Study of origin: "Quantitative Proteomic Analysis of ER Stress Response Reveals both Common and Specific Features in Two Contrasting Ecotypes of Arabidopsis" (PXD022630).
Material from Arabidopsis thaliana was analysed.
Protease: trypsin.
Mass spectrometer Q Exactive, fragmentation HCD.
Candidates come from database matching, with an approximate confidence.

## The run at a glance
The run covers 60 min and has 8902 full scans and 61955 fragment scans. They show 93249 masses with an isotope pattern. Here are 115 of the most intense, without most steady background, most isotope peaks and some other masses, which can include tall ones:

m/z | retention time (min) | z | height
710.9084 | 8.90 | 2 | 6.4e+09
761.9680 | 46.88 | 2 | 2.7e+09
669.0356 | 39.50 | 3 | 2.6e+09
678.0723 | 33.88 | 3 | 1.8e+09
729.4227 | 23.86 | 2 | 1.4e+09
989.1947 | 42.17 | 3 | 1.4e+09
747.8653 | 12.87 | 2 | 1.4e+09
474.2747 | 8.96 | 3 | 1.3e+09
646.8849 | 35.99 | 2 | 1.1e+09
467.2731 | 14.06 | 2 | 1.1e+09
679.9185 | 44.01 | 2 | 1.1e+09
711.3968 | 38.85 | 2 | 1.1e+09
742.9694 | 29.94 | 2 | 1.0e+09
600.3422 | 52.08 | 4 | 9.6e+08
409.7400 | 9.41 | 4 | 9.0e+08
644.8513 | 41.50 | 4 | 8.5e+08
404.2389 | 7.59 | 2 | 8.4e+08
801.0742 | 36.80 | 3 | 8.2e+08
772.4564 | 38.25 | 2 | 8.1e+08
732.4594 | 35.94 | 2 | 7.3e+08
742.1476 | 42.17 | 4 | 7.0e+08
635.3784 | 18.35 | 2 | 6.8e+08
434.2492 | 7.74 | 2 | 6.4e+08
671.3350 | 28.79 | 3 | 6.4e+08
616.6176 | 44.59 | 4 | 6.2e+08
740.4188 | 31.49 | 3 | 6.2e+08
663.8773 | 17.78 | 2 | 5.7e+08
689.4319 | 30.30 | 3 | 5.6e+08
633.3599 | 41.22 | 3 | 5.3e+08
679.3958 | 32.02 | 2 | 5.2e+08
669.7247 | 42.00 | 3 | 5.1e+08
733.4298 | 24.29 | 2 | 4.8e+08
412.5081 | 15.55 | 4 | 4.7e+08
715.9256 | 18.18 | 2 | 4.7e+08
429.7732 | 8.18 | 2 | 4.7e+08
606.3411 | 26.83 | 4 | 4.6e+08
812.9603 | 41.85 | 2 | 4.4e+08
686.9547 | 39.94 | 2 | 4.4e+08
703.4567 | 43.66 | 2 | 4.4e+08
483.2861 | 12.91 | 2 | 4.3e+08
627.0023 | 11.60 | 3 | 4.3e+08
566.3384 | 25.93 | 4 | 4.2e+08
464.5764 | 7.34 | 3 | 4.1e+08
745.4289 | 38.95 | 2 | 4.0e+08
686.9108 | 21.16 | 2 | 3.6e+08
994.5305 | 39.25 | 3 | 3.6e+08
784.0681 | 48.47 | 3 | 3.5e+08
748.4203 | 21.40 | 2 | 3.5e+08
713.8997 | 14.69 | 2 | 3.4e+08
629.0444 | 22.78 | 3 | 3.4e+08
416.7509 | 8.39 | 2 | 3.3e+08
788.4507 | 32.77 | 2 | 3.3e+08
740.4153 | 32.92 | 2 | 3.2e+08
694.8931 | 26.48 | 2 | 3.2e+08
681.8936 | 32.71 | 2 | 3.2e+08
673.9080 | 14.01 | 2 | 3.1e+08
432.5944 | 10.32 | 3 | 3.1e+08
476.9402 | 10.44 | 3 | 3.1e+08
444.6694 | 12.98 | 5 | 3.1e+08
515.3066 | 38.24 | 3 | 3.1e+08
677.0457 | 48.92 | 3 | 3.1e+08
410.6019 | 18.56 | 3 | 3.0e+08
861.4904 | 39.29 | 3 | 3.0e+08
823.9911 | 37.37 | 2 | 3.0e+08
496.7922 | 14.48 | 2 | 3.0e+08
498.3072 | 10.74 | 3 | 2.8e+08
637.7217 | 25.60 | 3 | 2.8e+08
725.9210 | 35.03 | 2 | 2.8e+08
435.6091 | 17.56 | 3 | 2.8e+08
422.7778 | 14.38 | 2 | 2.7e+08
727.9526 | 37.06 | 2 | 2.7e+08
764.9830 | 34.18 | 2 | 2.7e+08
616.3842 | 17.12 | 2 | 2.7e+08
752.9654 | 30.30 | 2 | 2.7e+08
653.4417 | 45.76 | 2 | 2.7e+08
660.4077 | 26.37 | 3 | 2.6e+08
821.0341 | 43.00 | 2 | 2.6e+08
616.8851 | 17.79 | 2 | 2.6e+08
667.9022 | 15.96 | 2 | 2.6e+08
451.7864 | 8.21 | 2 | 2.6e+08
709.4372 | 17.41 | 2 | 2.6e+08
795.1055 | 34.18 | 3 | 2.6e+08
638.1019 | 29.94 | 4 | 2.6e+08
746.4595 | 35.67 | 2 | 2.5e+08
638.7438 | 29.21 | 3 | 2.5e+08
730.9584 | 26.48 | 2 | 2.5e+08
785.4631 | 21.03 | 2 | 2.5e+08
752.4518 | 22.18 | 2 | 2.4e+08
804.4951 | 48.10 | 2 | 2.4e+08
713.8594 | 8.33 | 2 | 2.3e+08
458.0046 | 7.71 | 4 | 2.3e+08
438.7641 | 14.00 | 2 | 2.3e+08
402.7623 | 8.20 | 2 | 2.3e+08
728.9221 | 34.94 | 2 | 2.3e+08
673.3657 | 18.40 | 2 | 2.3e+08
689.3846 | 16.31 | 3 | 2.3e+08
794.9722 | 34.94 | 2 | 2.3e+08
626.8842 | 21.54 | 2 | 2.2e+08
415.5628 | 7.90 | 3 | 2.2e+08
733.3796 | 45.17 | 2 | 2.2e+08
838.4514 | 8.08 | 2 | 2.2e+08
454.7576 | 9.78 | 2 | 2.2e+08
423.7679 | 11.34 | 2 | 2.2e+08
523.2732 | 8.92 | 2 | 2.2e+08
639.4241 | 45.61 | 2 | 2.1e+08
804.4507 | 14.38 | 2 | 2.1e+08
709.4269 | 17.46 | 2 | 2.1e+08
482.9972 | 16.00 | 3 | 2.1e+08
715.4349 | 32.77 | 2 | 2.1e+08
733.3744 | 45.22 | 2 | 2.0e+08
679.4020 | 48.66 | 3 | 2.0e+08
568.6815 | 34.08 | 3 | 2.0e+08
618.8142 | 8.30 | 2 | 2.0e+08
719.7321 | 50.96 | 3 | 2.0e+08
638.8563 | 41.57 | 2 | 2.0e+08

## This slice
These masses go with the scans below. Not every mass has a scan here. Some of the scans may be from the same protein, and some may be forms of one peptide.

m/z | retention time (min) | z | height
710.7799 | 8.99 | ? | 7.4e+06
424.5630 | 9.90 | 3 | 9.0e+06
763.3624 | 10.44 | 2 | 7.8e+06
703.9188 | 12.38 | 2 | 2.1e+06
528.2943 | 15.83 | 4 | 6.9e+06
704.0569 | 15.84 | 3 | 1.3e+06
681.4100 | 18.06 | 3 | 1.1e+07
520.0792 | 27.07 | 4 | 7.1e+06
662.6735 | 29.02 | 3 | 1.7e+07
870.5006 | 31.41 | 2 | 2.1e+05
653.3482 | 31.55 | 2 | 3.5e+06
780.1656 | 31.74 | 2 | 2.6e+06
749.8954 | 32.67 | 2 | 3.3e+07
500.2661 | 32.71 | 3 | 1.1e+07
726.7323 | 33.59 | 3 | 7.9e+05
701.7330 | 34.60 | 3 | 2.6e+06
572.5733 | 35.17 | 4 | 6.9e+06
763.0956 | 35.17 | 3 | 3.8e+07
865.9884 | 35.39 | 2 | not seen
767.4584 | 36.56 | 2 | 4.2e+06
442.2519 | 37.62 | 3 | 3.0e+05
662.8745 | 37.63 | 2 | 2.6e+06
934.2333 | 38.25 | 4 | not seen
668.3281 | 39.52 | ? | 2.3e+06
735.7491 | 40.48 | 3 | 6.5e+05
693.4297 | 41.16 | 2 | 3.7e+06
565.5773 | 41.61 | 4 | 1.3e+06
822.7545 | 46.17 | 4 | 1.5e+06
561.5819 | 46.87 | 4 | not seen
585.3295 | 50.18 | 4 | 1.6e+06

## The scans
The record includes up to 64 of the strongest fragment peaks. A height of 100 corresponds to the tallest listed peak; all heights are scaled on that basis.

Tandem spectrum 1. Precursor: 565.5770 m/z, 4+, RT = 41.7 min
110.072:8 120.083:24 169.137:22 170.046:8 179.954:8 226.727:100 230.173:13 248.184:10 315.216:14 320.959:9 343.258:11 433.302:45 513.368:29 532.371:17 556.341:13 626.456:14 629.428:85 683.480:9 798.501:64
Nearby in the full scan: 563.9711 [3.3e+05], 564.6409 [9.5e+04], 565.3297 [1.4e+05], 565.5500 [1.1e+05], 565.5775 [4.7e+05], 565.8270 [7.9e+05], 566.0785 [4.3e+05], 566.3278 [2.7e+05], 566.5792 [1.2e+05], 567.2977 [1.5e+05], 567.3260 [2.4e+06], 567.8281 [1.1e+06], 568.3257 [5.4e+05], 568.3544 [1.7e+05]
Candidates:
  [TMT6plex]-ILGLGDLGC[Carbamidomethyl]QGM[Oxidation]GIPVGK[TMT6plex] (prob. 90%)
Peaks accounted for: cleaved tag = 230.173, y4²⁺ = 315.216, b1 = 343.258, y2 = 433.302, b3 = 513.368, y3 = 532.371, b4 = 626.456, y4 = 629.428, b5 = 683.480, b6 = 798.501

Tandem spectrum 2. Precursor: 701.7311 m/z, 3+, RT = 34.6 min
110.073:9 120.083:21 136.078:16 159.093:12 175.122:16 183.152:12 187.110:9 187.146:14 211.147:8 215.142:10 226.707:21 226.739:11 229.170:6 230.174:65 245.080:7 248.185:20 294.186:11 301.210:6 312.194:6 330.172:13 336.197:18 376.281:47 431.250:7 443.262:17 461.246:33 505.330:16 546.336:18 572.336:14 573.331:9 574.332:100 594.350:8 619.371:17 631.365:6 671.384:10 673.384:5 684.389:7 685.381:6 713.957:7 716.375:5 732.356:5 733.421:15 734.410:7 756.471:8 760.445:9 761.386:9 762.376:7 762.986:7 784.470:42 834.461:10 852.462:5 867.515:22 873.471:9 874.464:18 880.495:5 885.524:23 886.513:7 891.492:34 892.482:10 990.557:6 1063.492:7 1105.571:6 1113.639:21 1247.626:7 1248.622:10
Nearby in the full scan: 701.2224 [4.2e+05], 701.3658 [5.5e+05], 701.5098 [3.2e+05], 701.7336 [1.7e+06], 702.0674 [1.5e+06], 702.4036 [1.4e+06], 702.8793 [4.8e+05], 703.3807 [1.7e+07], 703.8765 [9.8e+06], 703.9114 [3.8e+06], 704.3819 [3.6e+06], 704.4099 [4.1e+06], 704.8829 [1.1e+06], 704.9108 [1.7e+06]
Candidates:
  [TMT6plex]-AC[Carbamidomethyl]LPITIDVGTNNEK[TMT6plex] (prob. 99%)
Peaks accounted for: LP-CO internal = 183.152, IT-CO internal = 187.146, LP internal = 211.147, IT internal = 215.142, cleaved tag = 230.174, PIT-H2O internal = 294.186, b1 = 301.210, PIT internal = 312.194, TID internal = 330.172, y1 = 376.281, ITID internal = 443.262, b2 = 461.246, y2 = 505.330, a3 = 546.336, b3 = 574.332, y3 = 619.371, b4 = 671.384, y4-NH3 = 716.375, y4 = 733.421, a5 = 756.471, b5 = 784.470, y5 = 834.461, b6-H2O = 867.515, y6-H2O = 873.471, y6-NH3 = 874.464, b6 = 885.524, b6 iso1 = 886.513, y6 = 891.492, y6 iso1 = 892.482, y7 = 990.557, y8 = 1105.571, b8 = 1113.639

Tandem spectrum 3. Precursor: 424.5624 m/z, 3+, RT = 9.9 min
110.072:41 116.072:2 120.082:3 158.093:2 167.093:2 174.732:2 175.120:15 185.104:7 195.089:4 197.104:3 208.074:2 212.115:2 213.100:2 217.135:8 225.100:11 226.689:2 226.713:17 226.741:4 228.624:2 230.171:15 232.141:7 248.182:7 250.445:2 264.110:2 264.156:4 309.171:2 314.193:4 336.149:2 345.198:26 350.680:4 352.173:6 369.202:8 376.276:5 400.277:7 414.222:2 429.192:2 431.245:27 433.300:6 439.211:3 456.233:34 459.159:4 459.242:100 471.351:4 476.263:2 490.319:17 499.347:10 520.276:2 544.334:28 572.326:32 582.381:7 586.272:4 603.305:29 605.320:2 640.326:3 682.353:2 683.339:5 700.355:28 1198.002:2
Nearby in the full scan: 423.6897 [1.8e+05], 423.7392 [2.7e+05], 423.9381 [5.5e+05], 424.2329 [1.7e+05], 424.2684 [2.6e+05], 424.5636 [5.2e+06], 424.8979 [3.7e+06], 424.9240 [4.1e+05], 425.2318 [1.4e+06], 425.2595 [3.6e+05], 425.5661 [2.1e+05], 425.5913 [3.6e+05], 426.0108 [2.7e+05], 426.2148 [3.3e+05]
Candidates:
  [TMT6plex]-DNIPFSHGR (prob. 90%)
Peaks accounted for: imm. H = 110.072, imm. F = 120.082, y1-NH3 = 158.093, HG-CO internal = 167.093, y1 = 175.120, y3²⁺ = 185.104, HG internal = 195.089, SH-CO internal = 197.104, SH internal = 225.100, cleaved tag = 230.171, y2 = 232.141, b1 = 345.198, y6²⁺ = 350.680, y3-NH3 = 352.173, y3 = 369.202, FSHG internal = 429.192, a2 = 431.245, y4-NH3 = 439.211, y4 = 456.233, b2 = 459.242, a3 = 544.334, b3 = 572.326, y5-NH3 = 586.272, y5 = 603.305, y6 = 700.355

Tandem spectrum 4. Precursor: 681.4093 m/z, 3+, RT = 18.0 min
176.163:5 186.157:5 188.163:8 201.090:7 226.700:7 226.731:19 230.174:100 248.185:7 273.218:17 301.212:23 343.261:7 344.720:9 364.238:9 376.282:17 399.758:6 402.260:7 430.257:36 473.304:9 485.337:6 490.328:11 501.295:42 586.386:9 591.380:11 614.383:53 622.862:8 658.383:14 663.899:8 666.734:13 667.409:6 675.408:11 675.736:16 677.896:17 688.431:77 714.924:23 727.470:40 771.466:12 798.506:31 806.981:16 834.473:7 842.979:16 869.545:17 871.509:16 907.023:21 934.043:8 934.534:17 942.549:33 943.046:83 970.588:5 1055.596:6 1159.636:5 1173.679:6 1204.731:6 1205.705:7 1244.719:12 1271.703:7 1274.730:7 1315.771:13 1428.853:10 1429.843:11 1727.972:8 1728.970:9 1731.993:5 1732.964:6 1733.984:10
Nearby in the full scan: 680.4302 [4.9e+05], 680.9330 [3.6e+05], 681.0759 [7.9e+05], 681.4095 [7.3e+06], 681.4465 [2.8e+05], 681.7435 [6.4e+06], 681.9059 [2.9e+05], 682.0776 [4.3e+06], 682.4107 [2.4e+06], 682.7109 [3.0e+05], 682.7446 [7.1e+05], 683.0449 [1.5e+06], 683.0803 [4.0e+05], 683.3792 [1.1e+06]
Candidates:
  [TMT6plex]-AEAILAATNNRPTNK[TMT6plex] (prob. 99%)
Peaks accounted for: EA internal = 201.090, cleaved tag = 230.174, a1 = 273.218, b1 = 301.212, y4²⁺ = 344.720, y1 = 376.282, a2 = 402.260, b2 = 430.257, a3 = 473.304, y2 = 490.328, b3 = 501.295, a4 = 586.386, y3 = 591.380, b4 = 614.383, y9²⁺ = 622.862, y10²⁺ = 658.383, precursor-H2O³⁺ = 675.408, precursor-NH3³⁺ = 675.736, b11²⁺ = 677.896, y4 = 688.431, y11²⁺ = 714.924, b5 = 727.470, y12²⁺ = 771.466, b6 = 798.506, y13²⁺ = 806.981, b7 = 869.545, y14²⁺ = 871.509, b8 = 970.588, y7-NH3 = 1055.596, y8 = 1173.679, y9 = 1244.719, y10 = 1315.771, y11 = 1428.853, y11 iso1 = 1429.843

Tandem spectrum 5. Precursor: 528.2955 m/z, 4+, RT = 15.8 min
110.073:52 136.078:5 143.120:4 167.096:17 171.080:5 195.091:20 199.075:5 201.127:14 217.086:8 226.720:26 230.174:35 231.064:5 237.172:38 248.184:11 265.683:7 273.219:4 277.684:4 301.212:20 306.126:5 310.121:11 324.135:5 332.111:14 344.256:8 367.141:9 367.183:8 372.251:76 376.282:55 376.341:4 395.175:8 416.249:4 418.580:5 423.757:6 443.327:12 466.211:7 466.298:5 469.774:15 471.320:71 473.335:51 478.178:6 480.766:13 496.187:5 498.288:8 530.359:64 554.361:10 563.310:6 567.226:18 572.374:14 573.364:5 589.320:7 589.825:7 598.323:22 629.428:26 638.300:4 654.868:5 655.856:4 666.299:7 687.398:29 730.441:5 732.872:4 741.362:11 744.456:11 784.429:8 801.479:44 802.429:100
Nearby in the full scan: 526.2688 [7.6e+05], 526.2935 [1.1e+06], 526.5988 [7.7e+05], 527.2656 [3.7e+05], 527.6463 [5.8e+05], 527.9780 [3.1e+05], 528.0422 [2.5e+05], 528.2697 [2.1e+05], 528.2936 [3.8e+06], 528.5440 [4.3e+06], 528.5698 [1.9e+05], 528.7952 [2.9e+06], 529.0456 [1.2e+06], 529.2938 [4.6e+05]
Candidates:
  [TMT6plex]-AAVTDDIAEGHGDVGPK[TMT6plex] (prob. 99%)
Peaks accounted for: imm. H = 110.073, GH-CO internal = 167.096, GH internal = 195.091, TD-H2O internal = 199.075, VT internal = 201.127, TD internal = 217.086, cleaved tag = 230.174, DD internal = 231.064, y2²⁺ = 237.172, y3²⁺ = 265.683, a1 = 273.219, b1 = 301.212, EGH-H2O internal = 306.126, HGD internal = 310.121, EGH internal = 324.135, TDD internal = 332.111, a2 = 344.256, GHGD internal = 367.141, b2 = 372.251, y1 = 376.282, AEGH internal = 395.175, a3 = 443.327, y7²⁺ = 469.774, b3 = 471.320, y2 = 473.335, y8²⁺ = 498.288, y3 = 530.359, b4-H2O = 554.361, b4 = 572.374, y10-H2O²⁺ = 589.320, y10-H2O²⁺ iso1 = 589.825, y10²⁺ = 598.323, y4 = 629.428, y11²⁺ = 654.868, b5 = 687.398, b13²⁺ = 741.362, y5 = 744.456, y6 = 801.479, b6 = 802.429

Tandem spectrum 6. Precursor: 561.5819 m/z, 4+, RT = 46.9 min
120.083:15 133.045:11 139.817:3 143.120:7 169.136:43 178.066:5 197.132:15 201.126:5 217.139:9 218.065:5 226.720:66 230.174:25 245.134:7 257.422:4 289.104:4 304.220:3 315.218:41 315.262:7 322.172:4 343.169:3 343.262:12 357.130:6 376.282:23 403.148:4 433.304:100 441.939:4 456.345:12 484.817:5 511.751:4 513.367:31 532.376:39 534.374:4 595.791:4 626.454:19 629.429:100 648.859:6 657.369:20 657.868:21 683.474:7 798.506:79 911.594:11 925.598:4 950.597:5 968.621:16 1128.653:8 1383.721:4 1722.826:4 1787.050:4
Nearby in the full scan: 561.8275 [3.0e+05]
Compared with scan 1, this peptide measures about 15.98 Da lighter. Recurring here: scan 1's b3, b4, b5, b6, y2, y3, y4 and y4²⁺.
Candidates:
  [TMT6plex]-ILGLGDLGC[Carbamidomethyl]QGMGIPVGK[TMT6plex] (prob. 99%)
Peaks accounted for: imm. C(cam) = 133.045, PV-CO internal = 169.136, PV internal = 197.132, GC[Carbamidomethyl] internal = 218.065, cleaved tag = 230.174, C[Carbamidomethyl]Q internal = 289.104, y4²⁺ = 315.218, a1 = 315.262, GLGD internal = 343.169, b1 = 343.262, y1 = 376.282, GC[Carbamidomethyl]QG internal = 403.148, y2 = 433.304, b2 = 456.345, b3 = 513.367, y3 = 532.376, b4 = 626.454, y4 = 629.429, b5 = 683.474, b6 = 798.506, b7 = 911.594, b8-H2O = 950.597, b8 = 968.621, b9 = 1128.653

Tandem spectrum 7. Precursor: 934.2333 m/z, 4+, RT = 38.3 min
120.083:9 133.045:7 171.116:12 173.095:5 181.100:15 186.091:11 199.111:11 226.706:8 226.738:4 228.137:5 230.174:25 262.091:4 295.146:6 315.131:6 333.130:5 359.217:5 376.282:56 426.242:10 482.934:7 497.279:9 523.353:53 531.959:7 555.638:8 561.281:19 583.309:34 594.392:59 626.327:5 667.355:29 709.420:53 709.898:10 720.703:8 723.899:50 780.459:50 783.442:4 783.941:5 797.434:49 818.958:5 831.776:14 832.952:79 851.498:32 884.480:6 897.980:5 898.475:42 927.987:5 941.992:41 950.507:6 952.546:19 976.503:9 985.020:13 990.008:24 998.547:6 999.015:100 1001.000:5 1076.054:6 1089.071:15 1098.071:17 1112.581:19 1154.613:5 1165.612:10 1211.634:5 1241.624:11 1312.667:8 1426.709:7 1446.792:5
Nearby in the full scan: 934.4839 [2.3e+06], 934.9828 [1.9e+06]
Candidates:
  [TMT6plex]-ESDSC[Carbamidomethyl]K[TMT6plex]PAIFAMSNPTLNAEC[Carbamidomethyl]TAADAFK[TMT6plex] (prob. 99%)
Peaks accounted for: imm. F = 120.083, imm. C(cam) = 133.045, PT-CO internal = 171.116, TA internal = 173.095, PT-H2O internal = 181.100, NA internal = 186.091, PT internal = 199.111, LN internal = 228.137, cleaved tag = 230.174, C[Carbamidomethyl]T internal = 262.091, NAE internal = 315.131, MSN internal = 333.130, b1 = 359.217, y1 = 376.282, NPTL internal = 426.242, PTLNA internal = 497.279, y2 = 523.353, b3 = 561.281, b6²⁺ = 583.309, y3 = 594.392, PTLNAE internal = 626.327, b8²⁺ = 667.355, y4 = 709.420, b9²⁺ = 723.899, y5 = 780.459, b10²⁺ = 797.434, b11²⁺ = 832.952, y6 = 851.498, b12²⁺ = 898.475, b13²⁺ = 941.992, y7 = 952.546, b14-H2O²⁺ = 990.008, b14²⁺ = 999.015, b16²⁺ = 1098.071, y8 = 1112.581, b17²⁺ = 1154.613, b6 = 1165.612, b18²⁺ = 1211.634, y9 = 1241.624, y10 = 1312.667, y11 = 1426.709, b9 = 1446.792

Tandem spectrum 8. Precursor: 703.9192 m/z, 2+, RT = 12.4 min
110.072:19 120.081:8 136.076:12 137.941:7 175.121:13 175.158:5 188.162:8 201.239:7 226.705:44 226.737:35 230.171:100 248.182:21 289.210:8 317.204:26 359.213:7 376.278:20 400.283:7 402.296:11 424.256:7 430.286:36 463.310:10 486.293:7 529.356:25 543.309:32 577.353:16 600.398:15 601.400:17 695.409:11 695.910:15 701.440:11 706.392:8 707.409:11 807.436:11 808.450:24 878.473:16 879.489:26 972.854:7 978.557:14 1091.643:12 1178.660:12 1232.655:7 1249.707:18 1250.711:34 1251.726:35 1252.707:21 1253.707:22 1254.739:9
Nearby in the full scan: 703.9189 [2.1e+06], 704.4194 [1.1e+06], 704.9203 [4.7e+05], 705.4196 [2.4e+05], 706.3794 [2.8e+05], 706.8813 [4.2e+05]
Candidates:
  [TMT6plex]-SLVATENSK[TMT6plex] (prob. 90%)
Peaks accounted for: cleaved tag = 230.171, a1 = 289.210, b1 = 317.204, y1 = 376.278, a2 = 402.296, b2 = 430.286, y2 = 463.310, b3 = 529.356, y3 = 577.353, b4 = 600.398, precursor-NH3²⁺ = 695.409, precursor-NH3²⁺ iso1 = 695.910, b5 = 701.440, y4 = 706.392, y5 = 807.436, y6 = 878.473

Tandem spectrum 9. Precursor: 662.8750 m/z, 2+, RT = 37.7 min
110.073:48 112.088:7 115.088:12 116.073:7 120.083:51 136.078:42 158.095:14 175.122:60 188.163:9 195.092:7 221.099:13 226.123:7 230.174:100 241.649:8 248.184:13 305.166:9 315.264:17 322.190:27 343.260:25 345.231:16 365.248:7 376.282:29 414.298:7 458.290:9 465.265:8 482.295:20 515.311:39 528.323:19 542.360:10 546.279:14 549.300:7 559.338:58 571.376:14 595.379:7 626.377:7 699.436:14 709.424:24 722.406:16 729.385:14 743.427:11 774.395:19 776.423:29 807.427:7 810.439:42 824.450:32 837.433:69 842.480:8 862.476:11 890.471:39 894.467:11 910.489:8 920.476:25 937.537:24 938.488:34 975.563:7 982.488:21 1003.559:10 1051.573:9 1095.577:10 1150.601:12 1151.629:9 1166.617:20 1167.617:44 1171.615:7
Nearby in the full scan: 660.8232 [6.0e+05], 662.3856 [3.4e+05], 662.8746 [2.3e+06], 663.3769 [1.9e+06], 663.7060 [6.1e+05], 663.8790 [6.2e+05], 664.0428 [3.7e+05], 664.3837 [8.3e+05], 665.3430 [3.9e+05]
Candidates:
  [TMT6plex]-LGDFNNLFR (prob. 99%)
Peaks accounted for: imm. R-NH3 = 112.088, imm. F = 120.083, y1-NH3 = 158.095, y1 = 175.122, cleaved tag = 230.174, y2-NH3 = 305.166, a1 = 315.264, y2 = 322.190, b1 = 343.260, b3 = 515.311, b5 = 776.423, y6 = 810.439, a6 = 862.476, b6 = 890.471, a7 = 975.563, y8 = 982.488, b7 = 1003.559

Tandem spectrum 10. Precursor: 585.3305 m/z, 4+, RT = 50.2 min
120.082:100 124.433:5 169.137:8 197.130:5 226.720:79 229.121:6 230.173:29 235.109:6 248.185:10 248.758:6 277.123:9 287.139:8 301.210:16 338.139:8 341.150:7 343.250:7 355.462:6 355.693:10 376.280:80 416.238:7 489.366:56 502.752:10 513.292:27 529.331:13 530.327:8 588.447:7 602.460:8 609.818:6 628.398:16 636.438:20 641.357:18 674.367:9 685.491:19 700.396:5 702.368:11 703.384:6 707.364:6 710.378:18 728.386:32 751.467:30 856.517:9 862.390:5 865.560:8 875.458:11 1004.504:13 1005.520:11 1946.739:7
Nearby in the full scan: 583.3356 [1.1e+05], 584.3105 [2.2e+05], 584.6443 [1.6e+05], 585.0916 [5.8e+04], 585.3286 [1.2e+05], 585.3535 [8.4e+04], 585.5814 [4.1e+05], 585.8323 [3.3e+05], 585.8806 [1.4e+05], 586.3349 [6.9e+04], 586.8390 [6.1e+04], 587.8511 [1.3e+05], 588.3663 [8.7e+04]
Candidates:
  [TMT6plex]-APDQSFELTNAAIDFLK[TMT6plex] (prob. 99%)
Peaks accounted for: imm. F = 120.082, ID internal = 229.121, cleaved tag = 230.173, SF internal = 235.109, FE internal = 277.123, TNA internal = 287.139, b1 = 301.210, PDQ internal = 341.150, y1 = 376.280, y2 = 489.366, b3 = 513.292, y3 = 636.438, b4 = 641.357, a5 = 700.396, b5-H2O = 710.378, b5 = 728.386, y4 = 751.467, b6 = 875.458, b7 = 1004.504, b7 iso1 = 1005.520

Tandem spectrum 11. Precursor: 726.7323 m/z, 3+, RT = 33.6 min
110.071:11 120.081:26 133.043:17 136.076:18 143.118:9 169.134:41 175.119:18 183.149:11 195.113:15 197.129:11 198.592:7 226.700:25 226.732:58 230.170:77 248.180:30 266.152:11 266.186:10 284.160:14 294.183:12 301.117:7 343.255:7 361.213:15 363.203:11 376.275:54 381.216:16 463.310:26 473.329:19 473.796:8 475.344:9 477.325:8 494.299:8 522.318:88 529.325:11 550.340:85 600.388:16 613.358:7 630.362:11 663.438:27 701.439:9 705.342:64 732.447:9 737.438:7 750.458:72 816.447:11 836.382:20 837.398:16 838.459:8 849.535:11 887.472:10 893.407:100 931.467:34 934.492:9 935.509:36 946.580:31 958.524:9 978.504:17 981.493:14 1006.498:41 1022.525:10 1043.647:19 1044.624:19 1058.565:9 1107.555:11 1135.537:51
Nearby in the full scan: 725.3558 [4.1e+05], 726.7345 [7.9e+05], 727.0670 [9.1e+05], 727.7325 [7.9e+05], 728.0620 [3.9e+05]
Candidates:
  [TMT6plex]-MTQDMGIEPPVSISSK[TMT6plex] (prob. 99%)
Peaks accounted for: PV-CO internal = 169.134, PP internal = 195.113, PV internal = 197.129, cleaved tag = 230.170, PVS-H2O internal = 266.152, PVS internal = 284.160, PPV internal = 294.183, b1 = 361.213, y1 = 376.275, PPVS internal = 381.216, y2 = 463.310, y7²⁺ = 473.796, PPVSI internal = 494.299, y8²⁺ = 522.318, y3 = 550.340, y4 = 663.438, b4 = 705.342, y5-H2O = 732.447, y5 = 750.458, b5 = 836.382, b5 iso1 = 837.398, y6 = 849.535, b6 = 893.407, y7 = 946.580, a7 = 978.504, b7 = 1006.498, y8 = 1043.647, a8 = 1107.555, b8 = 1135.537

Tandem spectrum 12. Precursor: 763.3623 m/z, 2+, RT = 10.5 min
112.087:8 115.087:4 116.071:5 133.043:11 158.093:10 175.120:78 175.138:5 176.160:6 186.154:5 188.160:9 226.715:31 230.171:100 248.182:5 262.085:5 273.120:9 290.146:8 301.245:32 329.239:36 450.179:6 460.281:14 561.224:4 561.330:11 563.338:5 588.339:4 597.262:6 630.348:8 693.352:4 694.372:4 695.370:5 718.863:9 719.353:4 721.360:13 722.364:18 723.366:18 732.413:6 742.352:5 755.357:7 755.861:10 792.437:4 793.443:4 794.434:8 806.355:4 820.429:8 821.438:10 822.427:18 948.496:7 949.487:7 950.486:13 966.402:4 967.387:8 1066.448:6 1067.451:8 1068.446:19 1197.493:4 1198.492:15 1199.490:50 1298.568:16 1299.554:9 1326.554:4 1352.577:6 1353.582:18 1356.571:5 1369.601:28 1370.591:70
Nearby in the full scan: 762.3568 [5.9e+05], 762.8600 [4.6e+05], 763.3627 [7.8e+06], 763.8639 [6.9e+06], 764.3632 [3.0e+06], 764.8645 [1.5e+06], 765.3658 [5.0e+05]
Candidates:
  [TMT6plex]-VMTC[Carbamidomethyl]VQQC[Carbamidomethyl]DR (prob. 90%)
Peaks accounted for: imm. R-NH3 = 112.087, imm. C(cam) = 133.043, y1-NH3 = 158.093, y1 = 175.120, cleaved tag = 230.171, y2-NH3 = 273.120, y2 = 290.146, a1 = 301.245, b1 = 329.239, y3 = 450.179, b2 = 460.281, b3 = 561.330, b4 = 721.360, a5 = 792.437, b5 = 820.429, b6 = 948.496, b6 iso1 = 949.487, y8 = 1066.448, y9 = 1197.493

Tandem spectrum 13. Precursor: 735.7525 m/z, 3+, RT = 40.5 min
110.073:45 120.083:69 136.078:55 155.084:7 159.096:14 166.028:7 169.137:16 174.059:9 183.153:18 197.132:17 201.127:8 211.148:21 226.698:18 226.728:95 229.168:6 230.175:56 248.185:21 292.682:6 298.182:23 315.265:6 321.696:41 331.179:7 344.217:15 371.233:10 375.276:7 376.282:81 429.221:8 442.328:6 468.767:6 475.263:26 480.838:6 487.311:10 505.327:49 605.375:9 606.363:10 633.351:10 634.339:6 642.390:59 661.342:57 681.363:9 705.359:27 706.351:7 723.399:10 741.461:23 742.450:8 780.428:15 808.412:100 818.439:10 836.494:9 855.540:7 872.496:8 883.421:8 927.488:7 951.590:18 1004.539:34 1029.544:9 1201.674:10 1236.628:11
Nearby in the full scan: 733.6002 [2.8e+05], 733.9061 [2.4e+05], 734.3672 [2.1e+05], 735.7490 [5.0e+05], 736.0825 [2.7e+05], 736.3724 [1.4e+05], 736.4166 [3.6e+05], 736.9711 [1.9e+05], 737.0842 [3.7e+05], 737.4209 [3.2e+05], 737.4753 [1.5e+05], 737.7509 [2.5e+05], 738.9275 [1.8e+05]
Candidates:
  [TMT6plex]-NMWFPVYSPLVHEK[TMT6plex] (prob. 99%)
Peaks accounted for: imm. H = 110.073, imm. F = 120.083, imm. Y = 136.078, imm. W = 159.096, PV-CO internal = 169.137, PL-CO internal = 183.153, PV internal = 197.132, PL internal = 211.148, cleaved tag = 230.175, SPL internal = 298.182, y3²⁺ = 321.696, b1 = 344.217, y4²⁺ = 371.233, y1 = 376.282, b2 = 475.263, y2-H2O = 487.311, y2 = 505.327, a3 = 633.351, y3 = 642.390, b3 = 661.342, y4 = 741.461, a4 = 780.428, b4 = 808.412, y6 = 951.590, b6 = 1004.539, b8-H2O = 1236.628

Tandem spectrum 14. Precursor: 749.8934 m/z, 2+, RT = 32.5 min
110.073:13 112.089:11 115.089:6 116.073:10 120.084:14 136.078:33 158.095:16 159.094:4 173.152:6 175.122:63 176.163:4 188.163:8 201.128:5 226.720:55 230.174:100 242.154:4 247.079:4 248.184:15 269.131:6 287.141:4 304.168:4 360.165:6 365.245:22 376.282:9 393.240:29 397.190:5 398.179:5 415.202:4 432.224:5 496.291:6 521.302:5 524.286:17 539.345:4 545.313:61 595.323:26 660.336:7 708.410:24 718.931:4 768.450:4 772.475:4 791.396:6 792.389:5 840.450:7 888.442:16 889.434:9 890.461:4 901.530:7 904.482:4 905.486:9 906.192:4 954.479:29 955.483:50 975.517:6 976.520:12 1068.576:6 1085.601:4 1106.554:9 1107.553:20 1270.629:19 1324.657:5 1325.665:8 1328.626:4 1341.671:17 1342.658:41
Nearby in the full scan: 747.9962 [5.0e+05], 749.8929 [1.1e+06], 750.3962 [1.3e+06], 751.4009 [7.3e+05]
Candidates:
  [TMT6plex]-YMALMDLQER (prob. 99%)
Peaks accounted for: imm. R-NH3 = 112.089, imm. Y = 136.078, y1-NH3 = 158.095, y1 = 175.122, cleaved tag = 230.174, LQ internal = 242.154, MD internal = 247.079, y2-NH3 = 287.141, y2 = 304.168, LMD internal = 360.165, a1 = 365.245, b1 = 393.240, y3-NH3 = 415.202, y3 = 432.224, a2 = 496.291, b2 = 524.286, y4 = 545.313, b3 = 595.323, y5 = 660.336, b4 = 708.410, y6 = 791.396, y6 iso1 = 792.389, y7 = 904.482, b6 = 954.479, y8 = 975.517, y9 = 1106.554, b9 = 1324.657

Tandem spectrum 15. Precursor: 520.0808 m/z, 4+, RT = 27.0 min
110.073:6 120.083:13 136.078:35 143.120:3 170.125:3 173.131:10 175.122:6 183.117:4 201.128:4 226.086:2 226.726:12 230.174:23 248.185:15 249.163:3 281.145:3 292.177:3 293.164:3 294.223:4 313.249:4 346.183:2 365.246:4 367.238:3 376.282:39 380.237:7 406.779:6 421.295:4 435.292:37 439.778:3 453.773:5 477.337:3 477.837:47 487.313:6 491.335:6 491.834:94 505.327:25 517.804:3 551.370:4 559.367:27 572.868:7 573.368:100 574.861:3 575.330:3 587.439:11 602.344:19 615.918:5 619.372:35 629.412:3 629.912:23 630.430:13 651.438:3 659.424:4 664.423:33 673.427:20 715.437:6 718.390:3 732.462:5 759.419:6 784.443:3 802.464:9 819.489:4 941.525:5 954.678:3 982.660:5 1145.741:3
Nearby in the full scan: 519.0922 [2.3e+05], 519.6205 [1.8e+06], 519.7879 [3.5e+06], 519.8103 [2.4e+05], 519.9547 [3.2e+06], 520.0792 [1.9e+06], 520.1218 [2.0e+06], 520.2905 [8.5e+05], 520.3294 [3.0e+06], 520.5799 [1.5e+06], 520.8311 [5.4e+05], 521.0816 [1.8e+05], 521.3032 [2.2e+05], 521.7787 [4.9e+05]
Candidates:
  [TMT6plex]-K[TMT6plex]PQGLYISLNEK[TMT6plex] (prob. 99%)
Peaks accounted for: imm. Y = 136.078, IS-CO internal = 173.131, IS-H2O internal = 183.117, IS internal = 201.128, cleaved tag = 230.174, b1²⁺ = 294.223, y1 = 376.282, b3²⁺ = 406.779, b4²⁺ = 435.292, y2-H2O = 487.313, b5²⁺ = 491.834, y2 = 505.327, b6²⁺ = 573.368, b1 = 587.439, y3-NH3 = 602.344, y3 = 619.372, b7²⁺ = 629.912, b8-H2O²⁺ = 664.423, b8²⁺ = 673.427, y4-NH3 = 715.437, y4 = 732.462, y5-NH3 = 802.464, y5 = 819.489, a5 = 954.678, b5 = 982.660

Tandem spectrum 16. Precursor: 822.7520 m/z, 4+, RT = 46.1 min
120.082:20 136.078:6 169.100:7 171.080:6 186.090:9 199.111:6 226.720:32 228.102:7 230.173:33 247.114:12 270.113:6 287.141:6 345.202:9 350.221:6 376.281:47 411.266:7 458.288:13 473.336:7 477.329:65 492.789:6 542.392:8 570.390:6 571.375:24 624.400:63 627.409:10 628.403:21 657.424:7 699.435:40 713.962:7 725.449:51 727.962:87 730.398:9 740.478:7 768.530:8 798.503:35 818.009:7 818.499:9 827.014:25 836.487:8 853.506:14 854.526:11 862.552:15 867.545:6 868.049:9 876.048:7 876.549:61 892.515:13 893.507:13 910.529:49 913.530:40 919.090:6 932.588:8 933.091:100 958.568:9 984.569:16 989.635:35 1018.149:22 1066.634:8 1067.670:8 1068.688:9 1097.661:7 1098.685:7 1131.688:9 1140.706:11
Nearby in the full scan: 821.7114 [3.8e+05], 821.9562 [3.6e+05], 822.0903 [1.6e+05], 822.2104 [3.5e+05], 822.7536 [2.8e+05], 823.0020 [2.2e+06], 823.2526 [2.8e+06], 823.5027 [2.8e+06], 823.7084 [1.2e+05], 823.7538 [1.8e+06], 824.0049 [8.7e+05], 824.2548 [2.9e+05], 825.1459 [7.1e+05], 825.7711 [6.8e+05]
Candidates:
  [TMT6plex]-DLIGAVNAIK[TMT6plex]PTVLIGTSGVGQTFTK[TMT6plex] (prob. 99%)
Peaks accounted for: imm. F = 120.082, NA internal = 186.090, PT internal = 199.111, cleaved tag = 230.173, GQT internal = 287.141, b1 = 345.202, y1 = 376.281, PTVL internal = 411.266, b2 = 458.288, y2 = 477.329, AIK[TMT6plex] internal = 542.392, b3 = 571.375, y3 = 624.400, b4 = 628.403, b5 = 699.435, y4 = 725.449, b6 = 798.503, b12-NH3²⁺ = 818.009, precursor-NH3⁴⁺ = 818.499, y5-NH3 = 836.487, y5 = 853.506, b13-NH3²⁺ = 867.545, b13-NH3²⁺ iso1 = 868.049, b13²⁺ = 876.048, y6-H2O = 892.515, y6-NH3 = 893.507, y6 = 910.529, y8 = 1066.634, b19-NH3²⁺ = 1131.688

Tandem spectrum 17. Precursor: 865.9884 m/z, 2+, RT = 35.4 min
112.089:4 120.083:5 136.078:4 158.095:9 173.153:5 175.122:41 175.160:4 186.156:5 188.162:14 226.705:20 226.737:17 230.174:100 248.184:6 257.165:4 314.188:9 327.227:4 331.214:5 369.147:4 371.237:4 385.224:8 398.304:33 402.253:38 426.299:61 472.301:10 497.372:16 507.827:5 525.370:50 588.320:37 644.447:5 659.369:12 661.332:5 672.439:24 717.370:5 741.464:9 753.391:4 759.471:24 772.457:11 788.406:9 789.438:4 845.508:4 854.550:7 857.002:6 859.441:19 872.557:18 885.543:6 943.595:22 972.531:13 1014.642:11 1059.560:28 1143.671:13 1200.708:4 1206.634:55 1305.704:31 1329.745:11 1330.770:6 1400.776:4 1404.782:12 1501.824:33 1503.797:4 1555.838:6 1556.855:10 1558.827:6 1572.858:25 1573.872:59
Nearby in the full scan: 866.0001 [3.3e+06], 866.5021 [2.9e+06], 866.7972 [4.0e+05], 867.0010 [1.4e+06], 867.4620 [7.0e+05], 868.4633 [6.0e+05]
Candidates: not identified

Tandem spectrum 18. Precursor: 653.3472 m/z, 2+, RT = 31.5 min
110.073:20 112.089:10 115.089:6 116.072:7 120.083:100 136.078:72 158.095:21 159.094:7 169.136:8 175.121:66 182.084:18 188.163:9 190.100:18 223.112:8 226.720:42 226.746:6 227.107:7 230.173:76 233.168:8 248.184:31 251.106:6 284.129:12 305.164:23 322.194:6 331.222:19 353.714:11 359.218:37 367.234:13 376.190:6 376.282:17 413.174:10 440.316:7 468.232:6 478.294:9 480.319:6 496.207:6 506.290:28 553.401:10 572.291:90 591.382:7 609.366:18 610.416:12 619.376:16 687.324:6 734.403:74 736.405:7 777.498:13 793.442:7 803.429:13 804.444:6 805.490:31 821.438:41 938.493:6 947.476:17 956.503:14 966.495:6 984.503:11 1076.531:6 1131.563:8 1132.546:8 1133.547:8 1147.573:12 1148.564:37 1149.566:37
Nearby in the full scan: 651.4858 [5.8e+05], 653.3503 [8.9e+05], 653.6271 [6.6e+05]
Candidates:
  [TMT6plex]-EFIDSYFR (prob. 99%)
Peaks accounted for: imm. R-NH3 = 112.089, imm. F = 120.083, imm. Y = 136.078, y1-NH3 = 158.095, y1 = 175.121, SY-CO internal = 223.112, cleaved tag = 230.173, SY internal = 251.106, y2-NH3 = 305.164, y2 = 322.194, a1 = 331.222, b1 = 359.218, FID internal = 376.190, y3-NH3 = 468.232, a2 = 478.294, b2 = 506.290, y4 = 572.291, a3 = 591.382, b3 = 619.376, y5 = 687.324, b4 = 734.403, a5 = 793.442, b5-H2O = 803.429, b5-H2O iso1 = 804.444, b5 = 821.438, y7 = 947.476, a6 = 956.503, b6-H2O = 966.495, b6 = 984.503, b7 = 1131.563

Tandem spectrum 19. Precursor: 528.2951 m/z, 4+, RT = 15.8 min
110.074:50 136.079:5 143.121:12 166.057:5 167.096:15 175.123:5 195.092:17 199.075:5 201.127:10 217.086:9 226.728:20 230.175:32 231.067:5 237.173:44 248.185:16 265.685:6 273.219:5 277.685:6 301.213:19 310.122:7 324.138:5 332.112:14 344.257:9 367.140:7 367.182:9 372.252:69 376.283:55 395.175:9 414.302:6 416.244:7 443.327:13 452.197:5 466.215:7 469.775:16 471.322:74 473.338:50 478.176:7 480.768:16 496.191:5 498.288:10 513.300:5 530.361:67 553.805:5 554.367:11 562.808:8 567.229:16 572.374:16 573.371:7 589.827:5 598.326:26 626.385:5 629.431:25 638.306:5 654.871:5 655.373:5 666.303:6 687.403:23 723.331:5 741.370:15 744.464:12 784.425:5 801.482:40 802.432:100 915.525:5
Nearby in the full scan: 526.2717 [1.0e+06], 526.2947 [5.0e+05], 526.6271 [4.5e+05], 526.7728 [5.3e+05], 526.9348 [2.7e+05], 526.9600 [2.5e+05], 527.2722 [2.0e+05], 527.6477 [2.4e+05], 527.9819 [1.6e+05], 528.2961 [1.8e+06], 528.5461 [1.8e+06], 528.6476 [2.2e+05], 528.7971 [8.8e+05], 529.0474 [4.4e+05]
The same precursor as scan 5 and at about the same time. Shared peaks include scan 5's y3²⁺, y4, y5, y6, y7²⁺, y8²⁺, y10²⁺ and y11²⁺.
Candidates:
  [TMT6plex]-AAVTDDIAEGHGDVGPK[TMT6plex] (prob. 99%)
Peaks accounted for: imm. H = 110.074, GH-CO internal = 167.096, GH internal = 195.092, TD-H2O internal = 199.075, VT internal = 201.127, TD internal = 217.086, cleaved tag = 230.175, DD internal = 231.067, y2²⁺ = 237.173, y3²⁺ = 265.685, a1 = 273.219, b1 = 301.213, HGD internal = 310.122, EGH internal = 324.138, TDD internal = 332.112, a2 = 344.257, GHGD internal = 367.140, b2 = 372.252, y1 = 376.283, AEGH internal = 395.175, a3 = 443.327, y7²⁺ = 469.775, b3 = 471.322, y2 = 473.338, y8²⁺ = 498.288, y3 = 530.361, y9-H2O²⁺ = 553.805, b4-H2O = 554.367, y9²⁺ = 562.808, b4 = 572.374, b4 iso1 = 573.371, y10²⁺ = 598.326, y4 = 629.431, y11²⁺ = 654.871, y11²⁺ iso1 = 655.373, b5 = 687.403, b13²⁺ = 741.370, y5 = 744.464, b6-H2O = 784.425, y6 = 801.482, b6 = 802.432, b7 = 915.525

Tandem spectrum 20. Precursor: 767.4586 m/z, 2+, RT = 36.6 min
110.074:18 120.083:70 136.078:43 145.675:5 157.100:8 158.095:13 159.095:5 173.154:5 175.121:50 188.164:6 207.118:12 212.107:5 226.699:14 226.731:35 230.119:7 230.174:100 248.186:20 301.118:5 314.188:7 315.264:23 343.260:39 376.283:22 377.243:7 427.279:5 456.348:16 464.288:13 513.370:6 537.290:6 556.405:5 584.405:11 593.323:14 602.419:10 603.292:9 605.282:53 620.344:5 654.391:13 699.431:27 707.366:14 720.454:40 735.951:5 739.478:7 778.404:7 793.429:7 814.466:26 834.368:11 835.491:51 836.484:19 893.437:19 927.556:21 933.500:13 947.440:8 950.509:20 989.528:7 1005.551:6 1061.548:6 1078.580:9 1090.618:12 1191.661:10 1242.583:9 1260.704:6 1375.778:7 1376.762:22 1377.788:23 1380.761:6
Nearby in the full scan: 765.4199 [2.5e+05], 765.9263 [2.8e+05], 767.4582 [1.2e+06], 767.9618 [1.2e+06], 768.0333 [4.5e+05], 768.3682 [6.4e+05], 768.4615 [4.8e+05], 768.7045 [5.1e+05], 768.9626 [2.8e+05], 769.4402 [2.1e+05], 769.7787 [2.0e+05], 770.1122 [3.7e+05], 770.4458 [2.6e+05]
Candidates:
  [TMT6plex]-LLQN[Deamidated]DLYLGVR (prob. 99%)
Peaks accounted for: imm. Y = 136.078, GV internal = 157.100, y1-NH3 = 158.095, y1 = 175.121, cleaved tag = 230.174, y3-NH3 = 314.188, a1 = 315.264, b1 = 343.260, y4-NH3 = 427.279, b2 = 456.348, a3 = 556.405, b3 = 584.405, b4 = 699.431, y6 = 720.454, b5 = 814.466, y7 = 835.491, y7 iso1 = 836.484, b6 = 927.556, y8-NH3 = 933.500, y8 = 950.509, y9-NH3 = 1061.548, y9 = 1078.580, b7 = 1090.618, y10 = 1191.661, b9 = 1260.704

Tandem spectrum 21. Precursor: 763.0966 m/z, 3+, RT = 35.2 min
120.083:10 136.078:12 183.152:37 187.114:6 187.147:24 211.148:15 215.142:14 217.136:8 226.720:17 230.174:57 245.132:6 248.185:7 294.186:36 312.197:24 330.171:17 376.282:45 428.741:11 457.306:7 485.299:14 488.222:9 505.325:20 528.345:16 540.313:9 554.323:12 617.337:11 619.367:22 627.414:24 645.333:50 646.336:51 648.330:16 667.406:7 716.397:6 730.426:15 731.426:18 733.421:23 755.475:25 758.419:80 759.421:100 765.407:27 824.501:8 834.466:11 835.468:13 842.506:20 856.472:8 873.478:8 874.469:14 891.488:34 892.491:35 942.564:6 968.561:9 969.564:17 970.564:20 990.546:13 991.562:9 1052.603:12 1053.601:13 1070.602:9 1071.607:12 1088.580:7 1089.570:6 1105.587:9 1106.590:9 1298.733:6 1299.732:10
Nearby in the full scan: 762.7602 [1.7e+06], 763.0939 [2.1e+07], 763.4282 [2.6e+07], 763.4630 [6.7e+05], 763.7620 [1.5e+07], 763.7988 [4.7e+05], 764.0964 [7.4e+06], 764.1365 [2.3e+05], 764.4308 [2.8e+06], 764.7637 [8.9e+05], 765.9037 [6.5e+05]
Relative to scan 2, the neutral mass is about 184.10 Da heavier. Shared peaks include scan 2's y1, y2, y3, y4, y5, y6 and y8. Moved by the same mass: scan 2's b1 to 485.299 (b3 here), b2 to 645.333 (b4 here), b3 to 758.419 (b5 here), b5 to 968.561 (b7 here).
Candidates:
  [TMT6plex]-PSAC[Carbamidomethyl]LPITIDVGTNNEK[TMT6plex] (prob. 99%)
Peaks accounted for: cleaved tag = 230.174, PIT-H2O internal = 294.186, PIT internal = 312.197, TID internal = 330.171, y1 = 376.282, a3 = 457.306, b3 = 485.299, y2 = 505.325, PITID internal = 540.313, a4 = 617.337, y3 = 619.367, b4 = 645.333, a5 = 730.426, y4 = 733.421, b5 = 758.419, y5 = 834.466, y6-H2O = 873.478, y6-NH3 = 874.469, y6 = 891.488, y6 iso1 = 892.491, b7 = 968.561, y8 = 1105.587, y8 iso1 = 1106.590

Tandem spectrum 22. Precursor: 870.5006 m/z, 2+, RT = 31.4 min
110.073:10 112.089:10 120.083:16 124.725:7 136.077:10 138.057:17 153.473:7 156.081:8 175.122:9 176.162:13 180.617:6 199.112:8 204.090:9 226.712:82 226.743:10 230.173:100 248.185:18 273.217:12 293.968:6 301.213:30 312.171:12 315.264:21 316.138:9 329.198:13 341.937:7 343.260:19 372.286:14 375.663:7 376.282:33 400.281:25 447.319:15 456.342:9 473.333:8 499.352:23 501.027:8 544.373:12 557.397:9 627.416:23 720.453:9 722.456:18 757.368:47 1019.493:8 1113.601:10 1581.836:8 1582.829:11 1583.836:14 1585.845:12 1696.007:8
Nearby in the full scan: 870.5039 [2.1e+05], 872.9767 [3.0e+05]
Candidates:
  [TMT6plex]-AVVQFEDFQAK[TMT6plex] (prob. 99%)
Peaks accounted for: imm. F = 120.083, cleaved tag = 230.173, a1 = 273.217, b1 = 301.213, a2 = 372.286, y1 = 376.282, b2 = 400.281, y2 = 447.319, b3 = 499.352, b4 = 627.416, y4 = 722.456, y7 = 1113.601

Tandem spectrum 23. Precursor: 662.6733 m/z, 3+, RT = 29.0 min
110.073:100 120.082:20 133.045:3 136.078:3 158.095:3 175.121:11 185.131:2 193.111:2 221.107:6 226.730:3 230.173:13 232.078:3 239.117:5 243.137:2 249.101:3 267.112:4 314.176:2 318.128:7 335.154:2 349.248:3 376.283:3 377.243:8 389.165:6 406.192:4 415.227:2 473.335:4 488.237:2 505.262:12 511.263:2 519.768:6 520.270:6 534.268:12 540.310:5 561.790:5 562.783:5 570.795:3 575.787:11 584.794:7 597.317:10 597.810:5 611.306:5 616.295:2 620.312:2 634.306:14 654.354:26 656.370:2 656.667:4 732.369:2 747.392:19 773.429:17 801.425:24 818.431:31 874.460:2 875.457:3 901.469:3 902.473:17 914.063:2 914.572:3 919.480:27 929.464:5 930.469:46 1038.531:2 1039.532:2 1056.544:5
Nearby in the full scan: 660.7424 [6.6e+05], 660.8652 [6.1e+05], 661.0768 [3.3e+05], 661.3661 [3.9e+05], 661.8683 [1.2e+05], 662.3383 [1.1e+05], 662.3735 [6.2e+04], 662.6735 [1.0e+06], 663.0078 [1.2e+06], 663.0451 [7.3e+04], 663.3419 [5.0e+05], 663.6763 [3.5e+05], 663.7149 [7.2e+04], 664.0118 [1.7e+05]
Candidates:
  [TMT6plex]-FYGGFEHTALEVAC[Carbamidomethyl]R (prob. 99%)
Peaks accounted for: imm. H = 110.073, imm. F = 120.082, imm. C(cam) = 133.045, imm. Y = 136.078, y1-NH3 = 158.095, y1 = 175.121, AL internal = 185.131, HT-H2O internal = 221.107, cleaved tag = 230.173, AC[Carbamidomethyl] internal = 232.078, HT internal = 239.117, LE internal = 243.137, EH-H2O internal = 249.101, EH internal = 267.112, ALE internal = 314.176, y2-NH3 = 318.128, y2 = 335.154, a1 = 349.248, b1 = 377.243, y3-NH3 = 389.165, y3 = 406.192, TALE internal = 415.227, y4-NH3 = 488.237, y4 = 505.262, y9-H2O²⁺ = 519.768, y9-H2O²⁺ iso1 = 520.270, b7²⁺ = 534.268, b2 = 540.310, b8-H2O²⁺ = 575.787, b8²⁺ = 584.794, b9-H2O²⁺ = 611.306, y5-H2O = 616.295, b9²⁺ = 620.312, y5 = 634.306, b4 = 654.354, precursor-H2O³⁺ = 656.667, b11-H2O²⁺ = 732.369, y6 = 747.392, a5 = 773.429, b5 = 801.425, y7 = 818.431, y8-H2O = 901.469, a6 = 902.473, y8 = 919.480, b6 = 930.469, y9-H2O = 1038.531, y9-H2O iso1 = 1039.532, y9 = 1056.544

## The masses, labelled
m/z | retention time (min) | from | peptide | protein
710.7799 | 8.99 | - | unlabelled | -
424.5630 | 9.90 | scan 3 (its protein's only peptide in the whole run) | [TMT6plex]-DNIPFSHGR | At1g53070 (rests on one peptide)
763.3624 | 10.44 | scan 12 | [TMT6plex]-VMTC[Carbamidomethyl]VQQC[Carbamidomethyl]DR | NAD-ME2
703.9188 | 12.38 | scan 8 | [TMT6plex]-SLVATENSK[TMT6plex] | OSCA3.1
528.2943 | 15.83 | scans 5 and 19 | [TMT6plex]-AAVTDDIAEGHGDVGPK[TMT6plex] | NAD-ME2
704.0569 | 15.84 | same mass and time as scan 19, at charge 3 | [TMT6plex]-AAVTDDIAEGHGDVGPK[TMT6plex] | NAD-ME2
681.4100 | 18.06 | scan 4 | [TMT6plex]-AEAILAATNNRPTNK[TMT6plex] | OSCA3.1
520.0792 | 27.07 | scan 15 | [TMT6plex]-K[TMT6plex]PQGLYISLNEK[TMT6plex] | NADP-ME2
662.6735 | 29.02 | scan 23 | [TMT6plex]-FYGGFEHTALEVAC[Carbamidomethyl]R | OSCA3.1
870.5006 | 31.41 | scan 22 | [TMT6plex]-AVVQFEDFQAK[TMT6plex] | NAD-ME2
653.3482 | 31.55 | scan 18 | [TMT6plex]-EFIDSYFR | OSCA3.1
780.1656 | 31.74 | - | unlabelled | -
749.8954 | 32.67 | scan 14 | [TMT6plex]-YMALMDLQER | NADP-ME2 (or a close relative)
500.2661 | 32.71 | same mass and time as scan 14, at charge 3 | [TMT6plex]-YMALMDLQER | NADP-ME2 (or a close relative)
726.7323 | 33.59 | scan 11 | [TMT6plex]-MTQDMGIEPPVSISSK[TMT6plex] | MIRO1
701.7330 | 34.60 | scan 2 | [TMT6plex]-AC[Carbamidomethyl]LPITIDVGTNNEK[TMT6plex] | NADP-ME2 (or a close relative)
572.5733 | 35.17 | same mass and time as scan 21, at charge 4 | [TMT6plex]-PSAC[Carbamidomethyl]LPITIDVGTNNEK[TMT6plex] | NADP-ME2 (or a close relative)
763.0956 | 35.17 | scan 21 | [TMT6plex]-PSAC[Carbamidomethyl]LPITIDVGTNNEK[TMT6plex] | NADP-ME2 (or a close relative)
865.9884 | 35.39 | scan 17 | unlabelled | -
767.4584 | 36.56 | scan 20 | [TMT6plex]-LLQN[Deamidated]DLYLGVR | NAD-ME2
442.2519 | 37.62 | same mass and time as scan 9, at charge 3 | [TMT6plex]-LGDFNNLFR | MIRO1
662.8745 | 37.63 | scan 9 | [TMT6plex]-LGDFNNLFR | MIRO1
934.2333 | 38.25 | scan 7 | [TMT6plex]-ESDSC[Carbamidomethyl]K[TMT6plex]PAIFAMSNPTLNAEC[Carbamidomethyl]TAADAFK[TMT6plex] | NAD-ME2
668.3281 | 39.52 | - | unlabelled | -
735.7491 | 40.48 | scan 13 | [TMT6plex]-NMWFPVYSPLVHEK[TMT6plex] | NAD-ME2
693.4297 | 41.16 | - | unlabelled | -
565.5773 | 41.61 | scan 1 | [TMT6plex]-ILGLGDLGC[Carbamidomethyl]QGM[Oxidation]GIPVGK[TMT6plex] | NADP-ME2 (or a close relative)
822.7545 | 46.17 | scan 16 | [TMT6plex]-DLIGAVNAIK[TMT6plex]PTVLIGTSGVGQTFTK[TMT6plex] | NADP-ME2
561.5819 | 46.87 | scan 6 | [TMT6plex]-ILGLGDLGC[Carbamidomethyl]QGMGIPVGK[TMT6plex] | NADP-ME2 (or a close relative)
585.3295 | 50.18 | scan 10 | [TMT6plex]-APDQSFELTNAAIDFLK[TMT6plex] | MIRO1

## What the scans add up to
- Scans 1, 2, 6, 14, 15, 16 and 21: 6 peptides of NADP-dependent malic enzyme 2 (NADP-ME2, Q9LYG3). These scans cover residues 106-115, 153-164, 190-207, 219-235 and 399-424 of its 588 residues. 4 of the peptides could also come from a close relative.
- Scans 4, 8, 18 and 23: 4 peptides of Hyperosmolality-gated Ca2+ permeable channel 3.1 (OSCA3.1, Q9C8G5). These scans cover residues 210-217, 227-235, 253-267 and 664-678 of its 724 residues.
- Scans 5, 7, 12, 13, 19, 20 and 22: 6 peptides of NAD-dependent malic enzyme 2, mitochondrial (NAD-ME2, Q8L7K9). These scans cover residues 72-81, 236-246, 273-283, 436-463, 561-577 and 594-607 of its 607 residues.
- Scans 9, 10 and 11: 3 peptides of Mitochondrial Rho GTPase 1 (MIRO1, Q8RXF8). These scans cover residues 309-325 and 563-587 of its 648 residues.